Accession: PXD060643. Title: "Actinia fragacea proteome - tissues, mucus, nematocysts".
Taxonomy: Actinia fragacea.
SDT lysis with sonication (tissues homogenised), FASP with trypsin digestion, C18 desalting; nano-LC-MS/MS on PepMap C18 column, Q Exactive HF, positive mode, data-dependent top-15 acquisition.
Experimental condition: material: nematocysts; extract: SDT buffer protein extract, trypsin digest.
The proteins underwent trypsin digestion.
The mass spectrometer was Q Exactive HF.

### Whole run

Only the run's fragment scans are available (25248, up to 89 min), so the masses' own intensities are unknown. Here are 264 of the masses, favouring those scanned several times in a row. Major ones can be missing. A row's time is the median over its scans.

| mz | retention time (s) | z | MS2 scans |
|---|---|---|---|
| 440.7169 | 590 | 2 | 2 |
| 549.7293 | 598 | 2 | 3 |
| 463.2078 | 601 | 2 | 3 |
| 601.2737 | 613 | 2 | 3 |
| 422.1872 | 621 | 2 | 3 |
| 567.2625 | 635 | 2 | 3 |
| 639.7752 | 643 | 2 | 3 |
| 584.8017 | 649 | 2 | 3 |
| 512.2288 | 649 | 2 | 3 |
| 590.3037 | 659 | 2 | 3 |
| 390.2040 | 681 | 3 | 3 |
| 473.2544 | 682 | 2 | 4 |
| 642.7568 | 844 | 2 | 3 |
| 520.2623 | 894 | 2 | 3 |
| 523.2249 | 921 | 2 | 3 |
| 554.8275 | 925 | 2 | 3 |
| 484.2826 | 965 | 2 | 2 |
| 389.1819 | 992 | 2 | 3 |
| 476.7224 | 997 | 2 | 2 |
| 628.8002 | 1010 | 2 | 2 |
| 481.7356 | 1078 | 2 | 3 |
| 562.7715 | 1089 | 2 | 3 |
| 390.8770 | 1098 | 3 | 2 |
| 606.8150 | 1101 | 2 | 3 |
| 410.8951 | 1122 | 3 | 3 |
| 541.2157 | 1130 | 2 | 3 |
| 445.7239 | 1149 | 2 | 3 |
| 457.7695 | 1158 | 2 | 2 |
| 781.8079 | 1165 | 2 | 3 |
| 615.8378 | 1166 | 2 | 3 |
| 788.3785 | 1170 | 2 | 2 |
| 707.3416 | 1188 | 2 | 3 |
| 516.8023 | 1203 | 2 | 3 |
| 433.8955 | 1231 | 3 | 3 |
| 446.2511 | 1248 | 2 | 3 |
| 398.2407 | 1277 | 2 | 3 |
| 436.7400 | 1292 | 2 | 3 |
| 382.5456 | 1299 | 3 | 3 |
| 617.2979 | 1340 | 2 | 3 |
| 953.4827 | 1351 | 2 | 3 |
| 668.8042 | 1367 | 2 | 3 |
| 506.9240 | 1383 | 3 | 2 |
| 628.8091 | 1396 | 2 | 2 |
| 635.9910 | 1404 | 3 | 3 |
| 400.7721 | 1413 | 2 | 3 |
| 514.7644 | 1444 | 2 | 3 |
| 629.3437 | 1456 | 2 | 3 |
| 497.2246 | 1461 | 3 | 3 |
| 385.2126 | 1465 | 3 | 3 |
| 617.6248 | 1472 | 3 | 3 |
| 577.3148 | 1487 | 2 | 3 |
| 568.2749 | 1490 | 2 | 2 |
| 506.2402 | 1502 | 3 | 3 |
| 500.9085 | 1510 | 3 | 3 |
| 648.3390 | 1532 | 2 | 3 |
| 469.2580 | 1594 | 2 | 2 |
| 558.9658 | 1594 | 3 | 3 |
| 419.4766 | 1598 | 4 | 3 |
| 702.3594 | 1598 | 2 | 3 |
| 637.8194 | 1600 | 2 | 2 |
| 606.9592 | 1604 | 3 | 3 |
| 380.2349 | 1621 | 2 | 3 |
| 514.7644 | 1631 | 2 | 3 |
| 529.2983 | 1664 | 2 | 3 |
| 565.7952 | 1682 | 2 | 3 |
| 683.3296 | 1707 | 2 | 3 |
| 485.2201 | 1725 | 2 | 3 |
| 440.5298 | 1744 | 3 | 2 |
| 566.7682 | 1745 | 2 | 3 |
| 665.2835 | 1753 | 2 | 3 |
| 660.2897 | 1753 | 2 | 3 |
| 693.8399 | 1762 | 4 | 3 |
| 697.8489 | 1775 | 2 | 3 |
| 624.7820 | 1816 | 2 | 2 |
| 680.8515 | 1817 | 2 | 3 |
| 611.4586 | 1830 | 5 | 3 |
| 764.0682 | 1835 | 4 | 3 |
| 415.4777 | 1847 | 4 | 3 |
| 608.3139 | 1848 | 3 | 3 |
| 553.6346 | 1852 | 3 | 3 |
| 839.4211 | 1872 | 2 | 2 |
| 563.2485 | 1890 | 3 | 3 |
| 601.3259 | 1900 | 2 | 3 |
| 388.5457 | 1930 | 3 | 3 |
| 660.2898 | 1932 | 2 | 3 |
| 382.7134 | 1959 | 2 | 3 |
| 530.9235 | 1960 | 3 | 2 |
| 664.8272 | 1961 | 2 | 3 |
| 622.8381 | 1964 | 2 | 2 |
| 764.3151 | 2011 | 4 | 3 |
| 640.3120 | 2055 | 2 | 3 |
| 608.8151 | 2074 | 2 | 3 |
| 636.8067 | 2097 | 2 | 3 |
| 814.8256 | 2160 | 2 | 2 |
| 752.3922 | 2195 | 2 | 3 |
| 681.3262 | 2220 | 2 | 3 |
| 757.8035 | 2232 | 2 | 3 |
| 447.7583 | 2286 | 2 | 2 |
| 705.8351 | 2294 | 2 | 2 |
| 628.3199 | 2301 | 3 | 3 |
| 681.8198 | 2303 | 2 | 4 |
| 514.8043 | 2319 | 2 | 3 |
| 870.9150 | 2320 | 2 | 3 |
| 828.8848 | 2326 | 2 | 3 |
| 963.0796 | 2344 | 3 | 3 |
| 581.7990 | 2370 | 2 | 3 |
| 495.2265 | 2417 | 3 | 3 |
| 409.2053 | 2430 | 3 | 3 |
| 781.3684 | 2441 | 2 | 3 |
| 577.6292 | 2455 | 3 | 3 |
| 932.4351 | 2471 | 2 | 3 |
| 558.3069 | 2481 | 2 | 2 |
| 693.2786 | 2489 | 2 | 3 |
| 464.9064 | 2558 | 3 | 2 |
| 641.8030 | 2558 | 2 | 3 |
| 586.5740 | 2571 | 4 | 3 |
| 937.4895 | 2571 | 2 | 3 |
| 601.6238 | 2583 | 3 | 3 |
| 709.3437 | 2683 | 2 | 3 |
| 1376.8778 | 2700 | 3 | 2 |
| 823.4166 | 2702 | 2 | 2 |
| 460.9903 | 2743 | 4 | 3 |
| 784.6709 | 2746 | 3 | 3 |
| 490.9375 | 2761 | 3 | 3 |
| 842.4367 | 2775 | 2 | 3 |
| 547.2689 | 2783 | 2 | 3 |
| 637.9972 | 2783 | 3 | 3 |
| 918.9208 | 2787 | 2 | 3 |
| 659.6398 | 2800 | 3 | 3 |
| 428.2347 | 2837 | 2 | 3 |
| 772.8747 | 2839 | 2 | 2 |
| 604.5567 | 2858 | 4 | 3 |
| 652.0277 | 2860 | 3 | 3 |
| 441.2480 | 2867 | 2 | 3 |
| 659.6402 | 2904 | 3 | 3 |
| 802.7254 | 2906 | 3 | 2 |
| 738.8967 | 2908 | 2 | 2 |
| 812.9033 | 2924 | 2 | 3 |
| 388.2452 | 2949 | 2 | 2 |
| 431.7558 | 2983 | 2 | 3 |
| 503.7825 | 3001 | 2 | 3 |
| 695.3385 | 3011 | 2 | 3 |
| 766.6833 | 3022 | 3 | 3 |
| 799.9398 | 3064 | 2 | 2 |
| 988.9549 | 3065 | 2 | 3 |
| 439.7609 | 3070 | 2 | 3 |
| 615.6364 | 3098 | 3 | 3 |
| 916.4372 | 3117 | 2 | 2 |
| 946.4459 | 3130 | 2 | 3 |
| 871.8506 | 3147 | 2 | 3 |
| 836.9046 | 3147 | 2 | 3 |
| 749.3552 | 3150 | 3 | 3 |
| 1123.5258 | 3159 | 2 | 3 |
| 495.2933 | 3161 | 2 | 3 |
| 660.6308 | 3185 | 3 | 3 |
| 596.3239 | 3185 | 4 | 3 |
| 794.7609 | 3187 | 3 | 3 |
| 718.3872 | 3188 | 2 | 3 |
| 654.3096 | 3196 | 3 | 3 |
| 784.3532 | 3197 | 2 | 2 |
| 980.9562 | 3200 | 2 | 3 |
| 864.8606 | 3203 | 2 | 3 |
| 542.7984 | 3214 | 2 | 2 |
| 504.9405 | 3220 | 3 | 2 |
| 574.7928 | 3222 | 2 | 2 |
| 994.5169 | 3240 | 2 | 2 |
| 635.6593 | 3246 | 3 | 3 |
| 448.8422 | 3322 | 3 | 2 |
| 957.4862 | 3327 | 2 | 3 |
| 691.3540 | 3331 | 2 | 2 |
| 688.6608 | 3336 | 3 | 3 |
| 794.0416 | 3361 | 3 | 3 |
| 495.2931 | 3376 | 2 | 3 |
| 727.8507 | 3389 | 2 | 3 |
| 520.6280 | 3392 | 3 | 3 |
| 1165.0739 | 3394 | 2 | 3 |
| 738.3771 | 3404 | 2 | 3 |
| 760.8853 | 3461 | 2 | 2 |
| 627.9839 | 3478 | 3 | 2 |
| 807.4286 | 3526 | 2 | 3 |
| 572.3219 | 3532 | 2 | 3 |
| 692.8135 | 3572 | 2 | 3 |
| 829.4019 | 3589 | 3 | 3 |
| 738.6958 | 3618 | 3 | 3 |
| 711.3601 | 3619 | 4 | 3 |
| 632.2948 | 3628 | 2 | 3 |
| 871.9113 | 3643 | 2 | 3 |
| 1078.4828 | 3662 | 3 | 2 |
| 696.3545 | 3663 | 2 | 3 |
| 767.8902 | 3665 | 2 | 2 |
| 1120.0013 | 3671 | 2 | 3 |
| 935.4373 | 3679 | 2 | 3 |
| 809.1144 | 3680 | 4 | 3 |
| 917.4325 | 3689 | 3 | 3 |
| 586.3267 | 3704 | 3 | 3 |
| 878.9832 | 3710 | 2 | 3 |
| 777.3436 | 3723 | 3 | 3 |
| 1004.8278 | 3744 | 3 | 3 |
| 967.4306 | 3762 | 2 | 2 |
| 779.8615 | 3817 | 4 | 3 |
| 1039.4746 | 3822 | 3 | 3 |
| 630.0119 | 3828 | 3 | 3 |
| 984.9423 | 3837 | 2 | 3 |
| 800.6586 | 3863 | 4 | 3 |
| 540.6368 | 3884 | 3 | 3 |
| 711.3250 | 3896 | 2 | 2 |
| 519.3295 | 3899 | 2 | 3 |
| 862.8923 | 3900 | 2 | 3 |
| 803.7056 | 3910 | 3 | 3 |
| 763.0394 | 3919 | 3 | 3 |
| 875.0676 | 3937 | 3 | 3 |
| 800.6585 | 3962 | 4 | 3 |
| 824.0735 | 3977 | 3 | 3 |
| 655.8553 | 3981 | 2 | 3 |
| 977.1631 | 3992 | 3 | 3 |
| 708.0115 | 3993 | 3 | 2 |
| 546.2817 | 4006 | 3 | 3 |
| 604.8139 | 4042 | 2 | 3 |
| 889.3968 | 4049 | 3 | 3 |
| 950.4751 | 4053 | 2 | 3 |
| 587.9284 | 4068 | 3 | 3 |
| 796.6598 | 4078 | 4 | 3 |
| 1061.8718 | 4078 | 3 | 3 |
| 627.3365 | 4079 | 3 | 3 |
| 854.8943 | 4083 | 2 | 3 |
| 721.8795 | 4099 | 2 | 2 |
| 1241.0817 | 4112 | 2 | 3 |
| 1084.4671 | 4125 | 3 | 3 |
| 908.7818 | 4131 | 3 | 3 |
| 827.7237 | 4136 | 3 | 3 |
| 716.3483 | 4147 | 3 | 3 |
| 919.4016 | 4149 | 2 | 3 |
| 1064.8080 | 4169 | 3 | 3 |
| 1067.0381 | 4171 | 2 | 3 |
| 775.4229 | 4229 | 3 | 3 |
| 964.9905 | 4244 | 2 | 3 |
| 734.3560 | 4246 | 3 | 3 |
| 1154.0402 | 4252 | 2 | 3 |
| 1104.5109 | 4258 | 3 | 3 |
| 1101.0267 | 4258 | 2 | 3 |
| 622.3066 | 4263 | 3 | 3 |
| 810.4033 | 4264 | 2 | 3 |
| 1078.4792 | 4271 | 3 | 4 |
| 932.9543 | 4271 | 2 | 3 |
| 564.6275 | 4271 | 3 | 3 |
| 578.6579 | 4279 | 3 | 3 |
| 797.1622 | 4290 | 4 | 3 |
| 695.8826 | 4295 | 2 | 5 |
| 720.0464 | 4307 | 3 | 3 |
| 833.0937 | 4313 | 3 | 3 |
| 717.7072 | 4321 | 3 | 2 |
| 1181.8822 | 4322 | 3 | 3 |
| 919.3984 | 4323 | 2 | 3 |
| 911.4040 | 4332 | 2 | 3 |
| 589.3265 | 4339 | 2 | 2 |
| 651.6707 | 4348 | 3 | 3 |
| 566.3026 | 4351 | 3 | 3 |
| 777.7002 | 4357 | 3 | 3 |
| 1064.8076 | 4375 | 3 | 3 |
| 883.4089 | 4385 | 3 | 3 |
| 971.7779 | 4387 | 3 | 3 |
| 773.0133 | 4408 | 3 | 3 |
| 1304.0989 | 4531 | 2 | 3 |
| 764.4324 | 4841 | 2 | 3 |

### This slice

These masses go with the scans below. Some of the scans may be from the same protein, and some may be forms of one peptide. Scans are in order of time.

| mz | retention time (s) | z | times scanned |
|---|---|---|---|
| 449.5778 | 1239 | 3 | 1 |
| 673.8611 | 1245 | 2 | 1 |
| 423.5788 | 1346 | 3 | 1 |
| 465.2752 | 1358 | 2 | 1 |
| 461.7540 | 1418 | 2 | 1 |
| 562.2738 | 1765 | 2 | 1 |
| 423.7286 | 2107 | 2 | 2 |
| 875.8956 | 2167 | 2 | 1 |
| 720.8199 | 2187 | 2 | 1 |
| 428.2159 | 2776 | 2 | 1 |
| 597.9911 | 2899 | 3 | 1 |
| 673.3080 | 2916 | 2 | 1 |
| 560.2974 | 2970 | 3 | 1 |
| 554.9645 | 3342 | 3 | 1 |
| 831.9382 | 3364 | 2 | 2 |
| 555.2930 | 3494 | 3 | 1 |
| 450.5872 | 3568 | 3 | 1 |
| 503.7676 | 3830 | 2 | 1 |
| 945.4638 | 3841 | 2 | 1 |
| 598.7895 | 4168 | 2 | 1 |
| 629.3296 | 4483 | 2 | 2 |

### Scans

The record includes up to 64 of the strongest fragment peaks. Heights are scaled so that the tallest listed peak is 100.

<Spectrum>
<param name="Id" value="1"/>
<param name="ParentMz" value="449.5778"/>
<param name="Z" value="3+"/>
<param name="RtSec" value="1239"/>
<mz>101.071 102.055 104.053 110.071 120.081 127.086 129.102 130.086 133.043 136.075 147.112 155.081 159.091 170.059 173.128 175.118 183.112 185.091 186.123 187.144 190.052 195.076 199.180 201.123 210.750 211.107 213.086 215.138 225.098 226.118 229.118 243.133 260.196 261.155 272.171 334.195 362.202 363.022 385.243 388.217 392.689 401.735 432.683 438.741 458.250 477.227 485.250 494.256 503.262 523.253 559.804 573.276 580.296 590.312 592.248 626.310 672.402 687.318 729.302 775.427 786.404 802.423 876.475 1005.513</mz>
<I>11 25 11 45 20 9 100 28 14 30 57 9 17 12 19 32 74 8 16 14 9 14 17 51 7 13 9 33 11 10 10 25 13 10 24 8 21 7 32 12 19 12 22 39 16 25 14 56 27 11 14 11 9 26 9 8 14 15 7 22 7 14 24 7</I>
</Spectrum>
Annotated peaks: 129.102 y1-H2O, 147.112 y1, 494.256 y9-H2O++, 201.123 a2, 438.741 y8++, 130.086 y1-NH3, 503.262 y9++, 590.312 y5, 477.227 y4, 102.055 a1, 876.475 y8, 775.427 y7, 362.202 y3, 559.804 y10++, 211.107 b2-H2O, 388.217 y7++, 229.118 b2, 261.155 y2, 1005.513 y9
ID: EVIETGKLDTNK
Match probability: 99%
From: Uncharacterized protein LOC116306924 isoform X3 (LOC116306924, A0A6P8J0F4, Actinia tenebrosa)

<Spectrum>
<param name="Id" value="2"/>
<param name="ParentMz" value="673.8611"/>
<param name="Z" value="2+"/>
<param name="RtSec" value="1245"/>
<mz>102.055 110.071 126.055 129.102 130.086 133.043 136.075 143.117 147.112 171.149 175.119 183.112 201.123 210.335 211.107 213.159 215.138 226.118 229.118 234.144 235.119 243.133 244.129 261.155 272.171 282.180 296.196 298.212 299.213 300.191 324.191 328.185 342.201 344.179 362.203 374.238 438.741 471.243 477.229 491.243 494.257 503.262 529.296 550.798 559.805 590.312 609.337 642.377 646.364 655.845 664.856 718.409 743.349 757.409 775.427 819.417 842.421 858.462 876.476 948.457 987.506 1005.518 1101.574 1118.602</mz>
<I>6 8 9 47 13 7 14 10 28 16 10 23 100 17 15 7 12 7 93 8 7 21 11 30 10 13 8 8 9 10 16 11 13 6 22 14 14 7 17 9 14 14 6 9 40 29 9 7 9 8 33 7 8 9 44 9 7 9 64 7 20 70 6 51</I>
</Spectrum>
Same neutral mass as scan 1, in a different charge state and at about the same time. The peaks in common include scan 1's y4, y5, y7, y8, y8++, y9, y9++ and y10++.
Annotated peaks: 201.123 a2, 229.118 b2, 1005.518 y9, 876.476 y8, 1118.602 y10, 129.102 y1-H2O, 775.427 y7, 559.805 y10++, 664.856 prec-H2O++, 261.155 y2, 590.312 y5, 147.112 y1, 362.203 y3, 243.133 int(IE), 987.506 y9-H2O, 477.229 y4, 324.191 b3-H2O, 211.107 b2-H2O, 503.262 y9++, 494.257 y9-H2O++, 438.741 y8++, 130.086 y1-NH3, 342.201 b3, 215.138 int(IE-CO), 244.129 y2-NH3, 858.462 y8-H2O, 550.798 y10-H2O++, 609.337 y11++, 757.409 b7, 471.243 b4, 718.409 y6, 213.159 int(VI), 1101.574 y10-NH3, 344.179 int(IET), 102.055 a1
ID: EVIETGKLDTNK
Match probability: 99%
From: Uncharacterized protein LOC116306924 isoform X3 (LOC116306924, A0A6P8J0F4, Actinia tenebrosa)

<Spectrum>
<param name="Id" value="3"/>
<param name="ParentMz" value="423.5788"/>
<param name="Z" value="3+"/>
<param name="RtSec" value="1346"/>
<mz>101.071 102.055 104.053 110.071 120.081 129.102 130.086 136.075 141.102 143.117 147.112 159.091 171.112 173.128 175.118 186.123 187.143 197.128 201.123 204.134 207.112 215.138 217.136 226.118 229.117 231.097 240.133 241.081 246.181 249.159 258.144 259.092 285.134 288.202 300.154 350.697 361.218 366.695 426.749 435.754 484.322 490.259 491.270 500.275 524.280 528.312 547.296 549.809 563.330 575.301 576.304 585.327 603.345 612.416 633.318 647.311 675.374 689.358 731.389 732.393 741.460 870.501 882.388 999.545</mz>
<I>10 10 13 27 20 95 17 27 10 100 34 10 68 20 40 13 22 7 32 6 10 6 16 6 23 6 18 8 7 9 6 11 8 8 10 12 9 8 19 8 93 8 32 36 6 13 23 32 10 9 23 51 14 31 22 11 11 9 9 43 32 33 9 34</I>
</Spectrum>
Annotated peaks: 143.117 a2, 484.322 y4, 171.112 b2, 585.327 y10++, 175.118 y1, 500.275 y8++, 999.545 y8, 870.501 y7, 549.809 y9++, 741.460 y6, 201.123 int(VE-CO), 612.416 y5, 229.117 int(VE), 426.749 y7-H2O++, 259.092 int(EE), 102.055 imm. E, 300.154 int(AVE), 435.754 y7++, 241.081 int(EE-H2O), 288.202 y2, 197.128 int(PV), 258.144 int(Q[Deamidated]K), 231.097 int(EE-CO)
ID: VAVEEQ[Deamidated]KPVIR
Match probability: 99%
From: Uncharacterized protein LOC116306924 isoform X3 (LOC116306924, A0A6P8J0F4, Actinia tenebrosa)

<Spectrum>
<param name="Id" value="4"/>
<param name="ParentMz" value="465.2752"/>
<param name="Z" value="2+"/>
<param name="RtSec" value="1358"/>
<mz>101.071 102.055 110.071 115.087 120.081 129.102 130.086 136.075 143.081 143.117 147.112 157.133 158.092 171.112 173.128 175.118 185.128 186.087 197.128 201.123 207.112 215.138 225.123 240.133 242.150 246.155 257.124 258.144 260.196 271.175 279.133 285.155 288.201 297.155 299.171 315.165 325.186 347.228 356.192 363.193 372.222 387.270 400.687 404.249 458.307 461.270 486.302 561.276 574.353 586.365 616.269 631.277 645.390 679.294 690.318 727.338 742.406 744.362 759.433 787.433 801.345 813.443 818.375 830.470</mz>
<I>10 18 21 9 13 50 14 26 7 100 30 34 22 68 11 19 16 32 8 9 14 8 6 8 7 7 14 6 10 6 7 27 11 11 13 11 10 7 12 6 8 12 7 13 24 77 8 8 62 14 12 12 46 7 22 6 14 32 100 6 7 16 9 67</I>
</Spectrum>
Annotated peaks: 759.433 y8, 143.117 a2, 461.270 y5, 171.112 b2, 830.470 y9, 574.353 y6, 129.102 y1-H2O, 645.390 y7, 157.133 int(AL-CO), 186.087 int(AN), 147.112 y1, 285.155 b3, 158.092 int(AN-CO), 813.443 y9-NH3, 185.128 int(AL), 130.086 y1-NH3, 257.124 int(ANA), 742.406 y8-NH3, 404.249 y4, 299.171 int(NAL), 356.192 b4, 173.128 int(SI-CO), 315.165 int(LGGS), 260.196 y2, 201.123 int(SI), 240.133 int(GSI-H2O), 347.228 y3, 242.150 int(ALG), 258.144 int(GSI)
ID: VANALGGSIK
Match probability: 99%
From: Transgelin (LOC116290234, A0A6P8HBT5, Actinia tenebrosa)

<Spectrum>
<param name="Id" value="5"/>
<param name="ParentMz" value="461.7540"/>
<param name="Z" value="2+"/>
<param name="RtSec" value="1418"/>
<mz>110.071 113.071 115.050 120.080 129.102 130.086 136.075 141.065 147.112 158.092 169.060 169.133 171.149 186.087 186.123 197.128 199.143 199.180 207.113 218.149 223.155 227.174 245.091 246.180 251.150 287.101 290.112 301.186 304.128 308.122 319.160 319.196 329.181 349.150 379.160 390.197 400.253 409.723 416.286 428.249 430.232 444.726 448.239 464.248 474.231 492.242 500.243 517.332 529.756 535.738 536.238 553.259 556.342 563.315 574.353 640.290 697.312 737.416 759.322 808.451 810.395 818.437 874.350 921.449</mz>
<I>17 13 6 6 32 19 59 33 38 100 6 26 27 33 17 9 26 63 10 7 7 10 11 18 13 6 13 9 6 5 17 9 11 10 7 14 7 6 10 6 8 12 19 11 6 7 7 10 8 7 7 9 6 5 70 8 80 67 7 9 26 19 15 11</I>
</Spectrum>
Annotated peaks: no assignments
ID: unidentified

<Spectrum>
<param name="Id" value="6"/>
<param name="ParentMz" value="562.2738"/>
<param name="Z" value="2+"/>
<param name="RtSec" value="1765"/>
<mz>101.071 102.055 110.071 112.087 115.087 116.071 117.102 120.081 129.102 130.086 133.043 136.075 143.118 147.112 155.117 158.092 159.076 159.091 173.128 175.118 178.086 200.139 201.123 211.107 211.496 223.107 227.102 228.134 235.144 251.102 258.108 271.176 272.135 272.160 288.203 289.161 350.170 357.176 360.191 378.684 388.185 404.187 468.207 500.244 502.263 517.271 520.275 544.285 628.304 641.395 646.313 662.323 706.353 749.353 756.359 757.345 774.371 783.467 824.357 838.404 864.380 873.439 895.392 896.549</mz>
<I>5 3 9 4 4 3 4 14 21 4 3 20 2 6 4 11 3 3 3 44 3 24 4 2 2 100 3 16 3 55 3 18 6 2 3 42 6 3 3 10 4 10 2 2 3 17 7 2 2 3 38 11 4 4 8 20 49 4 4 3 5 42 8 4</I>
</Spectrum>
Annotated peaks: 223.107 a2, 251.102 b2, 774.371 y6, 175.118 y1, 873.439 y7, 289.161 y2, 646.313 y5, 200.139 int(VQ-CO), 136.075 imm. Y, 757.345 y6-NH3, 517.271 y4, 228.134 int(VQ), 158.092 y1-NH3, 404.187 y3, 378.684 y6-H2O++, 756.359 y6-H2O, 350.170 b3, 272.135 y2-NH3, 101.071 imm. Q, 112.087 imm. R-NH3, 357.176 int(VQE), 102.055 imm. E, 258.108 int(QE), 500.244 y4-NH3, 628.304 y5-H2O
ID: SYVQELDNR
Match probability: 99%
From: Protein disulfide-isomerase TMX3-like (LOC116297846, A0A6P8I095, Actinia tenebrosa)

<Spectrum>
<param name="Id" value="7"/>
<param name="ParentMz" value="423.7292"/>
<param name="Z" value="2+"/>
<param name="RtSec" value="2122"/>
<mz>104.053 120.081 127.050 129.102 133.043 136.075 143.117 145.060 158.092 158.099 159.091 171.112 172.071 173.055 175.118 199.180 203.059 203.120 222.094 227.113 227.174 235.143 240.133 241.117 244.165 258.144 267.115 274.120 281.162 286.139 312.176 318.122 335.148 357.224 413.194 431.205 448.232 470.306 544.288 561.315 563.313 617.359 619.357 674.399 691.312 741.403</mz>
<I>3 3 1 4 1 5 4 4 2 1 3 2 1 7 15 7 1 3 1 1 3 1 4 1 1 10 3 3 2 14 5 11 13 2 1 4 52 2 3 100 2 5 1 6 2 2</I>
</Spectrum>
Annotated peaks: 561.315 y4, 448.232 y3, 175.118 y1, 286.139 b3, 335.148 y2, 318.122 y2-NH3, 258.144 a3, 199.180 int(II-CO), 173.055 b2, 674.399 y5, 431.205 y3-NH3, 143.117 int(GI-CO), 145.060 a2, 227.174 int(II), 544.288 y4-NH3, 274.120 int(LC[Carbamidomethyl]), 281.162 y4++, 158.092 y1-NH3, 171.112 int(GI), 133.043 imm. C(cam)
ID: DGIILC[Carbamidomethyl]R
Match probability: 98%
From: Transgelin (LOC116290234, A0A6P8HBT5, Actinia tenebrosa)

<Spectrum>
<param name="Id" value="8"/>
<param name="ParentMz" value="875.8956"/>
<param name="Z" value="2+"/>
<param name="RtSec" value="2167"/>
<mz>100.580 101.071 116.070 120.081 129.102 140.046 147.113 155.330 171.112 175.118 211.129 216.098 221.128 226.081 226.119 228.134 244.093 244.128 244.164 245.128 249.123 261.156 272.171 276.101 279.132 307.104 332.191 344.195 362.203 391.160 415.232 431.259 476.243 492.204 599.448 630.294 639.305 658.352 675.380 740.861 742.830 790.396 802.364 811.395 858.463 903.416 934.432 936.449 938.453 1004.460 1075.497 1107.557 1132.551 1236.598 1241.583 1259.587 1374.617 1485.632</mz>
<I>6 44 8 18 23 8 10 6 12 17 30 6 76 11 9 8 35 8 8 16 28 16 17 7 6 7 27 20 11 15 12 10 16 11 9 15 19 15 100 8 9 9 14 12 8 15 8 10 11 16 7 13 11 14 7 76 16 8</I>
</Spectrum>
Annotated peaks: 221.128 a2, 1259.587 y11, 101.071 imm. Q, 244.093 int(QD), 249.123 b2, 129.102 y1-H2O, 344.195 y3-H2O, 639.305 y5, 120.081 imm. F, 1004.460 y8, 1374.617 y12, 261.156 y2, 476.243 y4, 630.294 y11++, 903.416 y7, 391.160 int(FQD), 802.364 y6, 492.204 b4, 362.203 y3, 147.113 y1, 742.830 y13-H2O++, 1485.632 y13-NH3, 244.128 y2-NH3, 1075.497 y9, 1241.583 y11-H2O, 216.098 int(NT)
ID: TFQDPSATTYYNTNK
Match probability: 99%
From: Uncharacterized protein LOC116306924 isoform X3 (LOC116306924, A0A6P8J0F4, Actinia tenebrosa)

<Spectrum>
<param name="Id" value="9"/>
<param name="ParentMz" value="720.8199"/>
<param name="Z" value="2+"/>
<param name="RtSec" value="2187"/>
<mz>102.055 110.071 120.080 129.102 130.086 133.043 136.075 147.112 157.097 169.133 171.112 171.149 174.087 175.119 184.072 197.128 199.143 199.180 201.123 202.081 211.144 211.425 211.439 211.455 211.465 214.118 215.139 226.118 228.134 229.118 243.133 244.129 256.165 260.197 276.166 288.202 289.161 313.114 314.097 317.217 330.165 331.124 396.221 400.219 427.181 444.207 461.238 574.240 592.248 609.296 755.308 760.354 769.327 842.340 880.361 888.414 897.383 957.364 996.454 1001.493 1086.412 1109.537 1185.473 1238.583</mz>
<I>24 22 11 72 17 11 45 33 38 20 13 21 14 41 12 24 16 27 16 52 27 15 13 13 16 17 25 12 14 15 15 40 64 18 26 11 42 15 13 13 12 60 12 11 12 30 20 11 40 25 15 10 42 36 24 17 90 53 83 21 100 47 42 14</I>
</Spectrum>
Annotated peaks: 1086.412 y10, 129.102 a2, 256.165 b3, 957.364 y9, 136.075 imm. Y, 1185.473 y11, 289.161 y3, 175.119 y1, 592.248 y6, 157.097 b2, 842.340 y8, 102.055 imm. E, 888.414 b9-H2O, 755.308 y7, 574.240 y6-H2O
ID: GVVVEDSYGMDGGR
Match probability: 90%
From: Decapping nuclease (LOC116308787, A0A6P8J4Y9, Actinia tenebrosa)

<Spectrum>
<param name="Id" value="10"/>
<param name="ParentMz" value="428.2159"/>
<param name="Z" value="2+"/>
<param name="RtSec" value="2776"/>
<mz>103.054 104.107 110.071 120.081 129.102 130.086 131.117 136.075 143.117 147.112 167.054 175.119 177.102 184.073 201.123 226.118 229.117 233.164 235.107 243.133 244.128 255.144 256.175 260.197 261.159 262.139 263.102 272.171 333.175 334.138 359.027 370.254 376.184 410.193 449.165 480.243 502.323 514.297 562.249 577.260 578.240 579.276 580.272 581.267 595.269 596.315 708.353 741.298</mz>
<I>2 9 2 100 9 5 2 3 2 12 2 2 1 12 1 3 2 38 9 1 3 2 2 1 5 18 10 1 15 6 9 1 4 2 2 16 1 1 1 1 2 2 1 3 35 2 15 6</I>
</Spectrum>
Annotated peaks: 120.081 imm. F, 233.164 a2, 595.269 y5, 262.139 y2, 480.243 y4, 708.353 y6, 333.175 y3, 147.112 y1, 263.102 int(DF), 129.102 y1-H2O, 235.107 int(DF-CO), 334.138 int(DFA), 130.086 y1-NH3, 261.159 b2, 376.184 b3, 244.128 y2-H2O, 449.165 int(DFAD), 229.117 int(LD), 578.240 y5-NH3, 577.260 y5-H2O, 201.123 int(LD-CO)
ID: FLDFADK
Match probability: 99%
From: Transgelin (LOC116290234, A0A6P8HBT5, Actinia tenebrosa)

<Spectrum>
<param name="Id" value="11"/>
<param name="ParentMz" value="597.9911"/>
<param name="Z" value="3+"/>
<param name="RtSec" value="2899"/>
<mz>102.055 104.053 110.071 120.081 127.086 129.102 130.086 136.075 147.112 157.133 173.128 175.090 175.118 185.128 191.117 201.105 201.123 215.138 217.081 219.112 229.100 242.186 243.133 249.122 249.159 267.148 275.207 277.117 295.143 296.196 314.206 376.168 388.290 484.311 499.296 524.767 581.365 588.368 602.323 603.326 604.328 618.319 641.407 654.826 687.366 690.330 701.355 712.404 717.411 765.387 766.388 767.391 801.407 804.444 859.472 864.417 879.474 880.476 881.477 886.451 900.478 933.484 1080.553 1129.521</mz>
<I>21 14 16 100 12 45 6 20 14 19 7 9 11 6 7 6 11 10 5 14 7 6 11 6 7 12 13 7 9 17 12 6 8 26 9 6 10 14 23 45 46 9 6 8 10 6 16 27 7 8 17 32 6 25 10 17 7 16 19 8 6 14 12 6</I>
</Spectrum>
Annotated peaks: 120.081 imm. F, 129.102 y1-H2O, 712.404 b6, 484.311 b4, 804.444 y7, 102.055 imm. E, 933.484 y8, 147.112 y1, 104.053 imm. M, 588.368 y5, 275.207 y2, 1080.553 y9, 581.365 b5, 859.472 b7, 388.290 y3, 654.826 y11++, 717.411 y6, 130.086 y1-NH3, 242.186 b2, 376.168 int(PMF)
ID: KLEIPMFESQ[Deamidated]AEIKK
Match probability: 99%
From: Uncharacterized protein LOC116306924 isoform X3 (LOC116306924, A0A6P8J0F4, Actinia tenebrosa)

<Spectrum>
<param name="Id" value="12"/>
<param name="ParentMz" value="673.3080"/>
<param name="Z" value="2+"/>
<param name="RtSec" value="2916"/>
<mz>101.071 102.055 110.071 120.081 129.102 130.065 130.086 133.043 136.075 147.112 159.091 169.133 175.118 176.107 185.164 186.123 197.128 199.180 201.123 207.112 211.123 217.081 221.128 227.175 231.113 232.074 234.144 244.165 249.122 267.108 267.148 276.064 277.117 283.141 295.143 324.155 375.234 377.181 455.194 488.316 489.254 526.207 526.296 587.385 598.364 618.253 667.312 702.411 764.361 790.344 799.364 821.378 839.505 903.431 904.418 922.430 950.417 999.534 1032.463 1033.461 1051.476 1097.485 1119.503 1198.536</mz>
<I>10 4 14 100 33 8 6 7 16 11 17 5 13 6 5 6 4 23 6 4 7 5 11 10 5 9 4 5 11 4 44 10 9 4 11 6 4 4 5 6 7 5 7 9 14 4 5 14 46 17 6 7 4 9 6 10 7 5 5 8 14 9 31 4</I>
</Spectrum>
Annotated peaks: 120.081 imm. F, 764.361 y6, 267.148 a2, 129.102 y1-H2O, 136.075 imm. Y, 1051.476 y9, 295.143 b2, 147.112 y1, 922.430 y8, 1033.461 y9-H2O, 130.086 y1-NH3, 904.418 y8-H2O, 324.155 int(PPE), 455.194 int(PPEM), 667.312 y5, 618.253 int(PPEMY), 1198.536 y10, 102.055 imm. E
ID: FFEGTPPEMYK
Match probability: 90%
From: hydroxyacylglutathione hydrolase (LOC116298427, A0A6P8IBD9, Actinia tenebrosa)

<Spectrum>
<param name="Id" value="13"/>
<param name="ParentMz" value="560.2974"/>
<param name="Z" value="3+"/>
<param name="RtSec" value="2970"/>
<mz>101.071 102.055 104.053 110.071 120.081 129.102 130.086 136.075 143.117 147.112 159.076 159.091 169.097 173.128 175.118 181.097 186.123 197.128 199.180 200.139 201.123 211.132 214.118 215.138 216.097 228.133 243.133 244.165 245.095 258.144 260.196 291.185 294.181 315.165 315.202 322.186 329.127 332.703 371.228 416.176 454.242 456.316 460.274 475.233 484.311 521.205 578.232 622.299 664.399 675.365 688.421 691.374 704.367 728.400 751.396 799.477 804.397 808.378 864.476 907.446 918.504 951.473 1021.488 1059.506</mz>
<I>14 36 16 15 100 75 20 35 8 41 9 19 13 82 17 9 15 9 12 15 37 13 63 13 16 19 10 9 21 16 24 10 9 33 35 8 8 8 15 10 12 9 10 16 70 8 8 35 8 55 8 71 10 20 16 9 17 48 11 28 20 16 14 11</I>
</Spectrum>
Annotated peaks: 120.081 imm. F, 129.102 y1-H2O, 484.311 b4, 675.365 y6, 147.112 y1, 102.055 imm. E, 260.196 y2, 130.086 y1-NH3, 728.400 b6, 951.473 y8, 104.053 imm. M, 371.228 b3, 101.071 imm. Q, 460.274 y4, 291.185 b5++, 416.176 int(ESQA), 456.316 a4, 664.399 b6-CH4SO, 521.205 int(PM[Oxidation]FE)
ID: KLEIPM[Oxidation]FESQAEIK
Match probability: 99%
From: Uncharacterized protein LOC116306924 isoform X3 (LOC116306924, A0A6P8J0F4, Actinia tenebrosa)
Probable second peptide in the scan: VNVWFC[Carbamidomethyl]PAK [z=2] - 214.118 b2, 315.202 y3, 475.233 y4, 622.299 y5, 808.378 y6, 907.446 y7, 1021.488 y8

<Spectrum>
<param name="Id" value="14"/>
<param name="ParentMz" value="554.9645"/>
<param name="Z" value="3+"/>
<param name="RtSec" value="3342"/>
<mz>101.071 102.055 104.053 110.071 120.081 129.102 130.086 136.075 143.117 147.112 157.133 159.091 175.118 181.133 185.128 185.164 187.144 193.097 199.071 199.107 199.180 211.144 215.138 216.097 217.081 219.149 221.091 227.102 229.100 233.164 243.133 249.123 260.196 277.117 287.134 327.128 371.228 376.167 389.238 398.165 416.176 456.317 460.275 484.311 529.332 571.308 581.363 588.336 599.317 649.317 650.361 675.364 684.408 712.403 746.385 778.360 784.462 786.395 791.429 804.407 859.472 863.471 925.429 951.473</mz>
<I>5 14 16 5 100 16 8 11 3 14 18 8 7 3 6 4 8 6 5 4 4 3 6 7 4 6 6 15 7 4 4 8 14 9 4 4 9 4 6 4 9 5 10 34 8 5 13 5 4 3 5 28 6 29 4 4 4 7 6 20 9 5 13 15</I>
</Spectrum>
Compared with scan 13, the neutral mass is about 16.00 Da lighter. The peaks in common include that scan's b3, b4, y1, y2, y4, y6 and y8. Moved by the same mass: that scan's b6 to 712.403.
Annotated peaks: 120.081 imm. F, 484.311 b4, 712.403 b6, 675.364 y6, 804.407 y7, 104.053 imm. M, 129.102 y1-H2O, 951.473 y8, 260.196 y2, 147.112 y1, 102.055 imm. E, 581.363 b5, 460.275 y4, 277.117 int(FE), 371.228 b3, 859.472 b7, 416.176 int(ESQA), 249.123 int(FE-CO), 130.086 y1-NH3, 229.100 int(PM), 216.097 int(SQ), 786.395 y7-H2O, 215.138 int(LE-CO), 389.238 y3, 684.408 a6, 456.317 a4, 199.071 int(ES-H2O), 101.071 imm. Q, 588.336 y5, 571.308 y5-NH3, 287.134 int(SQA), 376.167 int(PMF), 243.133 int(LE), 217.081 int(ES), 211.144 int(IP)
ID: KLEIPMFESQAEIK
Match probability: 99%
From: Uncharacterized protein LOC116306924 isoform X3 (LOC116306924, A0A6P8J0F4, Actinia tenebrosa)

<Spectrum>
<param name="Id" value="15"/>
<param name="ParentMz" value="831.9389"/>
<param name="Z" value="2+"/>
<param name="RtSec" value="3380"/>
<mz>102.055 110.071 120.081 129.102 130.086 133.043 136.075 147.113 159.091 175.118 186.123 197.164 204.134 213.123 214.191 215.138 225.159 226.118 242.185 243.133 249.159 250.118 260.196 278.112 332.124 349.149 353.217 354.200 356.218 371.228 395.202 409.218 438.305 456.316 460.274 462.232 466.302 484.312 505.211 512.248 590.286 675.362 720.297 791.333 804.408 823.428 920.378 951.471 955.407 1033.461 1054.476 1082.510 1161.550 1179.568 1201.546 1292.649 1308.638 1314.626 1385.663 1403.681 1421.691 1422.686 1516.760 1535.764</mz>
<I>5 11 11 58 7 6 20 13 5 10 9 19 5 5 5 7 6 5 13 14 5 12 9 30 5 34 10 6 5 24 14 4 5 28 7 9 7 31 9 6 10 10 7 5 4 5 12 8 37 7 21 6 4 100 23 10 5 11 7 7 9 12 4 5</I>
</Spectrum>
Same neutral mass as scan 14, at another charge. Recurring here: scan 14's b3, b4, y1, y2, y4, y6, y7 and y8.
Annotated peaks: 1179.568 y10, 129.102 y1-H2O, 484.312 b4, 456.316 a4, 371.228 b3, 243.133 int(LE), 242.185 b2, 147.113 y1, 1422.686 y12 13C, 120.081 imm. F, 1292.649 y11, 353.217 b3-H2O, 675.362 y6, 590.286 y10++, 260.196 y2, 505.211 int(PMFE), 1421.691 y12, 951.471 y8, 1385.663 b12-H2O, 130.086 y1-NH3, 720.297 int(PMFESQ), 215.138 int(LE-CO), 460.274 y4, 1403.681 b12, 466.302 b4-H2O, 225.159 b2-NH3, 354.200 b3-NH3, 1082.510 y9, 356.218 int(LEI), 823.428 prec-NH3++, 102.055 imm. E, 214.191 a2, 1161.550 y10-H2O, 1516.760 b13, 804.408 y7
ID: KLEIPMFESQAEIK
Match probability: 99%
From: Uncharacterized protein LOC116306924 isoform X3 (LOC116306924, A0A6P8J0F4, Actinia tenebrosa)
Probable second peptide in the scan: NYALFVGSEATDYGR [z=2] - 175.118 y1, 278.112 b2, 349.149 b3, 395.202 y3, 462.232 b4, 955.407 y9, 1054.476 y10, 1201.546 y11, 1314.626 y12

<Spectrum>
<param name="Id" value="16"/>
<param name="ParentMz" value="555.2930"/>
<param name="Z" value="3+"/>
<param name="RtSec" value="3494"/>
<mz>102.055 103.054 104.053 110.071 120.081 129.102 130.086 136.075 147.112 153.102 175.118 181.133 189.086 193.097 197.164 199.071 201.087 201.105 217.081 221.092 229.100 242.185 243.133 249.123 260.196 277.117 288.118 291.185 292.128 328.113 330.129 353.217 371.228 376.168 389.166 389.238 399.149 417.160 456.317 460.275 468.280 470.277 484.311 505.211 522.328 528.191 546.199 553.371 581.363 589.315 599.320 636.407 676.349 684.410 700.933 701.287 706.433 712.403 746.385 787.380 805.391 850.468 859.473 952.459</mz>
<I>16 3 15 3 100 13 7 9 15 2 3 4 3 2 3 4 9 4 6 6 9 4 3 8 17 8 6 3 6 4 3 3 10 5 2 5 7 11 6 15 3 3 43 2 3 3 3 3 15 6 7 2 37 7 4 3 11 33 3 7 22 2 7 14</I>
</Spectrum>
Relative to scan 14, the neutral mass is about 0.99 Da heavier. The peaks in common include scan 14's b4, b5, b6, b7, y1, y2, y3 and y4. Moved by the same mass: that scan's y5 to 589.315, y6 to 676.349, y7 to 805.391, y8 to 952.459.
Annotated peaks: 120.081 imm. F, 484.311 b4, 676.349 y6, 712.403 b6, 805.391 y7, 260.196 y2, 102.055 imm. E, 460.275 y4, 104.053 imm. M, 147.112 y1, 581.363 b5, 952.459 y8, 129.102 y1-H2O, 417.160 int(ESQ[Deamidated]A), 371.228 b3, 229.100 int(PM), 201.087 int(Q[Deamidated]A), 249.123 int(FE-CO), 277.117 int(FE), 787.380 y7-H2O, 130.086 y1-NH3, 859.473 b7, 684.410 a6, 456.317 a4, 589.315 y5, 288.118 int(SQ[Deamidated]A), 217.081 int(ES), 376.168 int(PMF), 389.238 y3, 199.071 int(ES-H2O), 201.105 int(PM-CO), 242.185 b2, 330.129 int(Q[Deamidated]AE), 291.185 b5++, 243.133 int(LE), 353.217 b3-H2O, 189.086 int(ES-CO), 553.371 a5, 505.211 int(PMFE)
ID: KLEIPMFESQ[Deamidated]AEIK
Match probability: 99%
From: Uncharacterized protein LOC116306924 isoform X3 (LOC116306924, A0A6P8J0F4, Actinia tenebrosa)

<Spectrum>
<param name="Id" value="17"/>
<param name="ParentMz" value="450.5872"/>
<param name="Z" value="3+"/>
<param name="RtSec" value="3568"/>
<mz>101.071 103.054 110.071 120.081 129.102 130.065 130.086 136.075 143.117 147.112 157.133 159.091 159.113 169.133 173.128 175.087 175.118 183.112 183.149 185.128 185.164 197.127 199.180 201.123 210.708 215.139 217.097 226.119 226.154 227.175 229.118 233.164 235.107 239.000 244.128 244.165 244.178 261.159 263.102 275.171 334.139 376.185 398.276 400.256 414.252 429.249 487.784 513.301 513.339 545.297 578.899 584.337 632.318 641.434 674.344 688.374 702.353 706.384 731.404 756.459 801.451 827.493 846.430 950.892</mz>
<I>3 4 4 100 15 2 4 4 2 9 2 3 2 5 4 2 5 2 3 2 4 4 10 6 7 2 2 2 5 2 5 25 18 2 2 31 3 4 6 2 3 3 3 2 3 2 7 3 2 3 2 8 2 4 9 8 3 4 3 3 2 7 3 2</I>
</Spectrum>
Compared with scan 10, this peptide measures about 494.32 Da heavier. The peaks in common include scan 10's b2, b3 and y1. Moved by the same mass: scan 10's y2 to 756.459 (y7 here), y3 to 827.493 (y8 here).
Annotated peaks: 120.081 imm. F, 244.165 y2, 233.164 a2, 235.107 int(DF-CO), 129.102 y1-H2O, 147.112 y1, 487.784 y9++, 827.493 y8, 201.123 int(LD-CO), 263.102 int(DF), 226.154 y2-H2O, 169.133 int(VP-CO), 229.118 int(LD), 130.086 y1-NH3, 197.127 int(VP), 261.159 b2, 641.434 y6, 398.276 int(KLGV), 756.459 y7, 545.297 y10++, 334.139 int(DFA), 376.185 b3, 414.252 y8++, 244.128 int(DK), 513.339 y5, 400.256 y4
ID: FLDFADKLGVPK
Match probability: 99%
From: Transgelin (LOC116290234, A0A6P8HBT5, Actinia tenebrosa)

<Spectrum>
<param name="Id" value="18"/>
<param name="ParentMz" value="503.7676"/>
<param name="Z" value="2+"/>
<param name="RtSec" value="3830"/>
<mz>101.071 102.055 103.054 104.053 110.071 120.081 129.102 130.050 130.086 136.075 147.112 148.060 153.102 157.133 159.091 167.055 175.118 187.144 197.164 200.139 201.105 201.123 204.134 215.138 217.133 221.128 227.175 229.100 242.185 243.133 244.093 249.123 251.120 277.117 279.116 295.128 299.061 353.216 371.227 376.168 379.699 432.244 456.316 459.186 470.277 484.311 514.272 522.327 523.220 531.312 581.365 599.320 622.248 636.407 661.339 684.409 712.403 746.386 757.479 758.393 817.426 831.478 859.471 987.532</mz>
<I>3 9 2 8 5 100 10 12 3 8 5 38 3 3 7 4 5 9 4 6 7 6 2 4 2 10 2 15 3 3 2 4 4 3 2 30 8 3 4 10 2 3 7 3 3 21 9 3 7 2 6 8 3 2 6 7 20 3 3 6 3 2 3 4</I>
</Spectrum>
Against scan 15, the neutral mass is about 656.34 Da lighter. The peaks in common include scan 15's b2, b3 and b4. Shifted by that mass: scan 15's y7 to 148.060 (y1 here), y8 to 295.128 (y2 here), y10 to 523.220 (y4 here).
Annotated peaks: 120.081 imm. F, 148.060 y1, 295.128 y2, 484.311 b4, 712.403 b6, 229.100 int(PM), 130.050 y1-H2O, 376.168 int(PMF), 102.055 imm. E, 104.053 imm. M, 201.105 int(PM-CO), 684.409 a6, 523.220 y4, 456.316 a4, 581.365 b5, 371.227 b3, 251.120 int(MF-CO), 215.138 int(LE-CO), 243.133 int(LE), 353.216 b3-H2O, 242.185 b2, 277.117 y2-H2O, 859.471 b7, 279.116 int(MF), 831.478 a7
ID: KLEIPMFE
Match probability: 99%
From: Uncharacterized protein LOC116306924 isoform X3 (LOC116306924, A0A6P8J0F4, Actinia tenebrosa)

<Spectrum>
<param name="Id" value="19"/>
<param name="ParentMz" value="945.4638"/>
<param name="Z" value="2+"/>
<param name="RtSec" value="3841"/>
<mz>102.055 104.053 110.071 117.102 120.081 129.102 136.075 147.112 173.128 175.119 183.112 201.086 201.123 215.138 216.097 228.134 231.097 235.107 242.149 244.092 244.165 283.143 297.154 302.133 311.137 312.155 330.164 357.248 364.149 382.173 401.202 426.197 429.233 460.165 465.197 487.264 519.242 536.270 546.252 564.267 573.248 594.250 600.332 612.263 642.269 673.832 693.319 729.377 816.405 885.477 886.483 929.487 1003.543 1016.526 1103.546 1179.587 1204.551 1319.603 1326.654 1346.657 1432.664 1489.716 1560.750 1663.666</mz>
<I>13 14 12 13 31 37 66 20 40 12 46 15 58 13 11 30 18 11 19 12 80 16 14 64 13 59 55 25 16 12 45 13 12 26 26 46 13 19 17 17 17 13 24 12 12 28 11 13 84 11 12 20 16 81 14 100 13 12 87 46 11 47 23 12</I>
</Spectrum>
Annotated peaks: 1179.587 y10, 1326.654 y11, 816.405 y7, 1016.526 y9, 244.165 y2, 136.075 imm. Y, 302.133 int(TEA), 312.155 b3-H2O, 201.123 b2, 330.164 b3, 1489.716 y12, 183.112 b2-H2O, 401.202 b4, 173.128 a2, 129.102 y1-H2O, 120.081 imm. F, 465.197 int(TEAY), 460.165 int(SENE), 357.248 y3, 600.332 y5, 1560.750 y13, 147.112 y1, 929.487 y8, 536.270 a5, 231.097 int(TE), 564.267 b5, 546.252 b5-H2O, 364.149 int(EAY), 283.143 int(YF-CO), 201.086 int(EA), 102.055 imm. E, 311.137 int(YF), 729.377 y6, 382.173 int(AYF), 244.092 int(EN), 216.097 int(EN-CO), 693.319 b6-H2O, 235.107 int(AY)
ID: VTEAYFYSISENELPK
Match probability: 99%
From: Protein disulfide-isomerase TMX3-like (LOC116297846, A0A6P8I095, Actinia tenebrosa)

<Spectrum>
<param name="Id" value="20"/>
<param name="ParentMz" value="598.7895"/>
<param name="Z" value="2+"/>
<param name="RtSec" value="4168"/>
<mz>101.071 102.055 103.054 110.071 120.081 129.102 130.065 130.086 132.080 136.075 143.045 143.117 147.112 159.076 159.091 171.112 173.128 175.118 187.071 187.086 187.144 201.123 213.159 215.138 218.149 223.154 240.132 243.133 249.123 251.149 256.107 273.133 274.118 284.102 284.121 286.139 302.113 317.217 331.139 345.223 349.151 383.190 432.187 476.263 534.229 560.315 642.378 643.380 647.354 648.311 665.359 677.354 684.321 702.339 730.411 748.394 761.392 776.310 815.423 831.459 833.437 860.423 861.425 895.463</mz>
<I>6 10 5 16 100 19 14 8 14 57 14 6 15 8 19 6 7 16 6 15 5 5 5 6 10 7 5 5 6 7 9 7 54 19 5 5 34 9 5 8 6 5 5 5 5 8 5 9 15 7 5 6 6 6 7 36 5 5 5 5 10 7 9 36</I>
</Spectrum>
Annotated peaks: 120.081 imm. F, 274.118 a2, 748.394 y7, 895.463 y8, 302.113 b2, 129.102 y1-H2O, 159.091 imm. W, 284.102 b2-H2O, 647.354 y6, 147.112 y1, 218.149 y2, 317.217 y3, 130.086 y1-NH3, 560.315 y5, 143.117 int(VA-CO), 171.112 int(VA), 249.123 int(FT), 432.187 int(TSGW), 331.139 int(SGW), 201.123 y2-NH3
ID: DWFTSGWVAK
Match probability: 99%
From: CD151 antigen-like (LOC116307219, A0A6P8J841, Actinia tenebrosa)
Probable second peptide in the scan: RFDDIVNVADGIMVAR [z=3] - 175.118 y1, 345.223 y3, 476.263 y4, 534.229 b4, 761.392 y7, 860.423 b7

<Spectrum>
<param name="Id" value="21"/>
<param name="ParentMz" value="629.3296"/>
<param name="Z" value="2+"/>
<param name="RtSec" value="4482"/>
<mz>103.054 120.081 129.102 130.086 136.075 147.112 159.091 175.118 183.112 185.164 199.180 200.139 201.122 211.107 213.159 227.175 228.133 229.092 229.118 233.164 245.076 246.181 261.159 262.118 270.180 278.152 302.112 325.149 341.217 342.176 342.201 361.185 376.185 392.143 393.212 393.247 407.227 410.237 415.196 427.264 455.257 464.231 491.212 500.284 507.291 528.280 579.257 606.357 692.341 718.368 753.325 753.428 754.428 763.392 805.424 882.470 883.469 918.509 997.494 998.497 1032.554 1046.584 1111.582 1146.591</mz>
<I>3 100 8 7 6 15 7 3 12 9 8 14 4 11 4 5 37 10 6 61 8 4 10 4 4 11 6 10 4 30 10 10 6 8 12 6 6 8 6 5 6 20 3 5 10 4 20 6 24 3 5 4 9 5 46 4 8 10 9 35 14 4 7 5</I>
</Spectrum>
Annotated peaks: 120.081 imm. F, 233.164 a2, 147.112 y1, 261.159 b2, 361.185 int(FVN), 507.291 y4, 997.494 y8, 129.102 y1-H2O, 392.143 int(DEF), 130.086 y1-NH3, 606.357 y5, 393.247 y3, 376.185 b3, 753.428 y6, 246.181 y2, 882.470 y7, 491.212 int(DEFV)
ID: FLDEFVNFVK
Match probability: 99%
From: Thioredoxin-related transmembrane protein 1-like (LOC116288119, A0A6P8HDK0, Actinia tenebrosa)

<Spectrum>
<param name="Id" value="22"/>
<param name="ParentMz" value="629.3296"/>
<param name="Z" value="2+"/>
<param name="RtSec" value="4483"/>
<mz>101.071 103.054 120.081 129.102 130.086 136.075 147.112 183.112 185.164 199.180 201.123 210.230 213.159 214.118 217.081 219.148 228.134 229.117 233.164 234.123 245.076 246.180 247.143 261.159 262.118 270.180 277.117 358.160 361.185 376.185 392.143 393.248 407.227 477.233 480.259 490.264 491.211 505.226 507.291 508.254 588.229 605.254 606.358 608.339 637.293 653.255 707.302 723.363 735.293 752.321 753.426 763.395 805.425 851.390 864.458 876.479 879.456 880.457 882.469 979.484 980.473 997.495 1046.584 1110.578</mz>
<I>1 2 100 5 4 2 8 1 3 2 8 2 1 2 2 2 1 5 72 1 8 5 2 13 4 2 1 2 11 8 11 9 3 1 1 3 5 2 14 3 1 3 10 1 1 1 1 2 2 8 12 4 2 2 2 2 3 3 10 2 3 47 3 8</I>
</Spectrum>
Same precursor as scan 21 and at about the same time. Shared peaks include scan 21's y1, y2, y3, y4, y5, y6, y7 and y8.
Annotated peaks: 120.081 imm. F, 233.164 a2, 997.495 y8, 507.291 y4, 261.159 b2, 753.426 y6, 361.185 int(FVN), 392.143 int(DEF), 606.358 y5, 882.469 y7, 393.248 y3, 201.123 int(LD-CO), 376.185 b3, 1110.578 y9, 245.076 int(DE), 147.112 y1, 229.117 int(LD), 491.211 int(DEFV), 246.180 y2, 129.102 y1-H2O, 130.086 y1-NH3, 262.118 int(NF), 490.264 y4-NH3, 508.254 int(FVNF), 980.473 y8-NH3, 214.118 int(VN), 864.458 y7-H2O, 979.484 y8-H2O, 505.226 b4, 219.148 int(FV-CO), 217.081 int(DE-CO), 358.160 int(LDE), 247.143 int(FV), 477.233 a4, 277.117 int(EF), 234.123 int(NF-CO)
ID: FLDEFVNFVK
Match probability: 99%
From: Thioredoxin-related transmembrane protein 1-like (LOC116288119, A0A6P8HDK0, Actinia tenebrosa)

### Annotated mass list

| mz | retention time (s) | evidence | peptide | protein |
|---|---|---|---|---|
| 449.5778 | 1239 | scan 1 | EVIETGKLDTNK | Uncharacterized protein LOC116306924 isoform X3 (A0A6P8J0F4) |
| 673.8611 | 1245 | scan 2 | EVIETGKLDTNK | Uncharacterized protein LOC116306924 isoform X3 (A0A6P8J0F4) |
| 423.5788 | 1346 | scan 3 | VAVEEQ[Deamidated]KPVIR | Uncharacterized protein LOC116306924 isoform X3 (A0A6P8J0F4) |
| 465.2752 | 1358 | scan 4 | VANALGGSIK | Transgelin (A0A6P8HBT5) |
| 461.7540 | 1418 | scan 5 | not assigned | - |
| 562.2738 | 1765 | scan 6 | SYVQELDNR | Protein disulfide-isomerase TMX3-like (A0A6P8I095) |
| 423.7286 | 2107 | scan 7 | DGIILC[Carbamidomethyl]R | Transgelin (A0A6P8HBT5) |
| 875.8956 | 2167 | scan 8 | TFQDPSATTYYNTNK | Uncharacterized protein LOC116306924 isoform X3 (A0A6P8J0F4) |
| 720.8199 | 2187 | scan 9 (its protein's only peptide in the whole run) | GVVVEDSYGMDGGR | Decapping nuclease (A0A6P8J4Y9) (rests on one peptide) |
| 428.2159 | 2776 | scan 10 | FLDFADK | Transgelin (A0A6P8HBT5) |
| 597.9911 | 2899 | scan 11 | KLEIPMFESQ[Deamidated]AEIKK | Uncharacterized protein LOC116306924 isoform X3 (A0A6P8J0F4) |
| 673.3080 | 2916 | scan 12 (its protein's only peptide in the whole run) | FFEGTPPEMYK | hydroxyacylglutathione hydrolase (A0A6P8IBD9) (rests on one peptide) |
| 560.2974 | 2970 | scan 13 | KLEIPM[Oxidation]FESQAEIK | Uncharacterized protein LOC116306924 isoform X3 (A0A6P8J0F4) |
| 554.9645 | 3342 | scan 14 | KLEIPMFESQAEIK | Uncharacterized protein LOC116306924 isoform X3 (A0A6P8J0F4) |
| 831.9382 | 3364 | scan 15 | KLEIPMFESQAEIK | Uncharacterized protein LOC116306924 isoform X3 (A0A6P8J0F4) |
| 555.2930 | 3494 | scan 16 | KLEIPMFESQ[Deamidated]AEIK | Uncharacterized protein LOC116306924 isoform X3 (A0A6P8J0F4) |
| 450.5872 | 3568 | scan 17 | FLDFADKLGVPK | Transgelin (A0A6P8HBT5) |
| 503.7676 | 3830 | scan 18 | KLEIPMFE | Uncharacterized protein LOC116306924 isoform X3 (A0A6P8J0F4) |
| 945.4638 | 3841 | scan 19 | VTEAYFYSISENELPK | Protein disulfide-isomerase TMX3-like (A0A6P8I095) |
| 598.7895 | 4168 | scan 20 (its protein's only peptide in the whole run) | DWFTSGWVAK | CD151 antigen-like (A0A6P8J841) (rests on one peptide) |
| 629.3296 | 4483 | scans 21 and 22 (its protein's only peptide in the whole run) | FLDEFVNFVK | Thioredoxin-related transmembrane protein 1-like (A0A6P8HDK0) (rests on one peptide) |

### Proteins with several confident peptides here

- Scans 1, 2, 3, 8, 11, 13, 14, 15, 16 and 18: 6 peptides of Uncharacterized protein LOC116306924 isoform X3 (LOC116306924, A0A6P8J0F4, Actinia tenebrosa). These scans cover residues 33-47, 377-391, 451-461 and 601-612 of its 1393 residues.
- Scans 4, 7, 10 and 17: 4 peptides of Transgelin (LOC116290234, A0A6P8HBT5, Actinia tenebrosa). These scans cover residues 58-74 and 91-102 of its 195 residues.
- Scans 6 and 19: 2 peptides of Protein disulfide-isomerase TMX3-like (LOC116297846, A0A6P8I095, Actinia tenebrosa). These scans cover residues 26-34 and 176-191 of its 455 residues.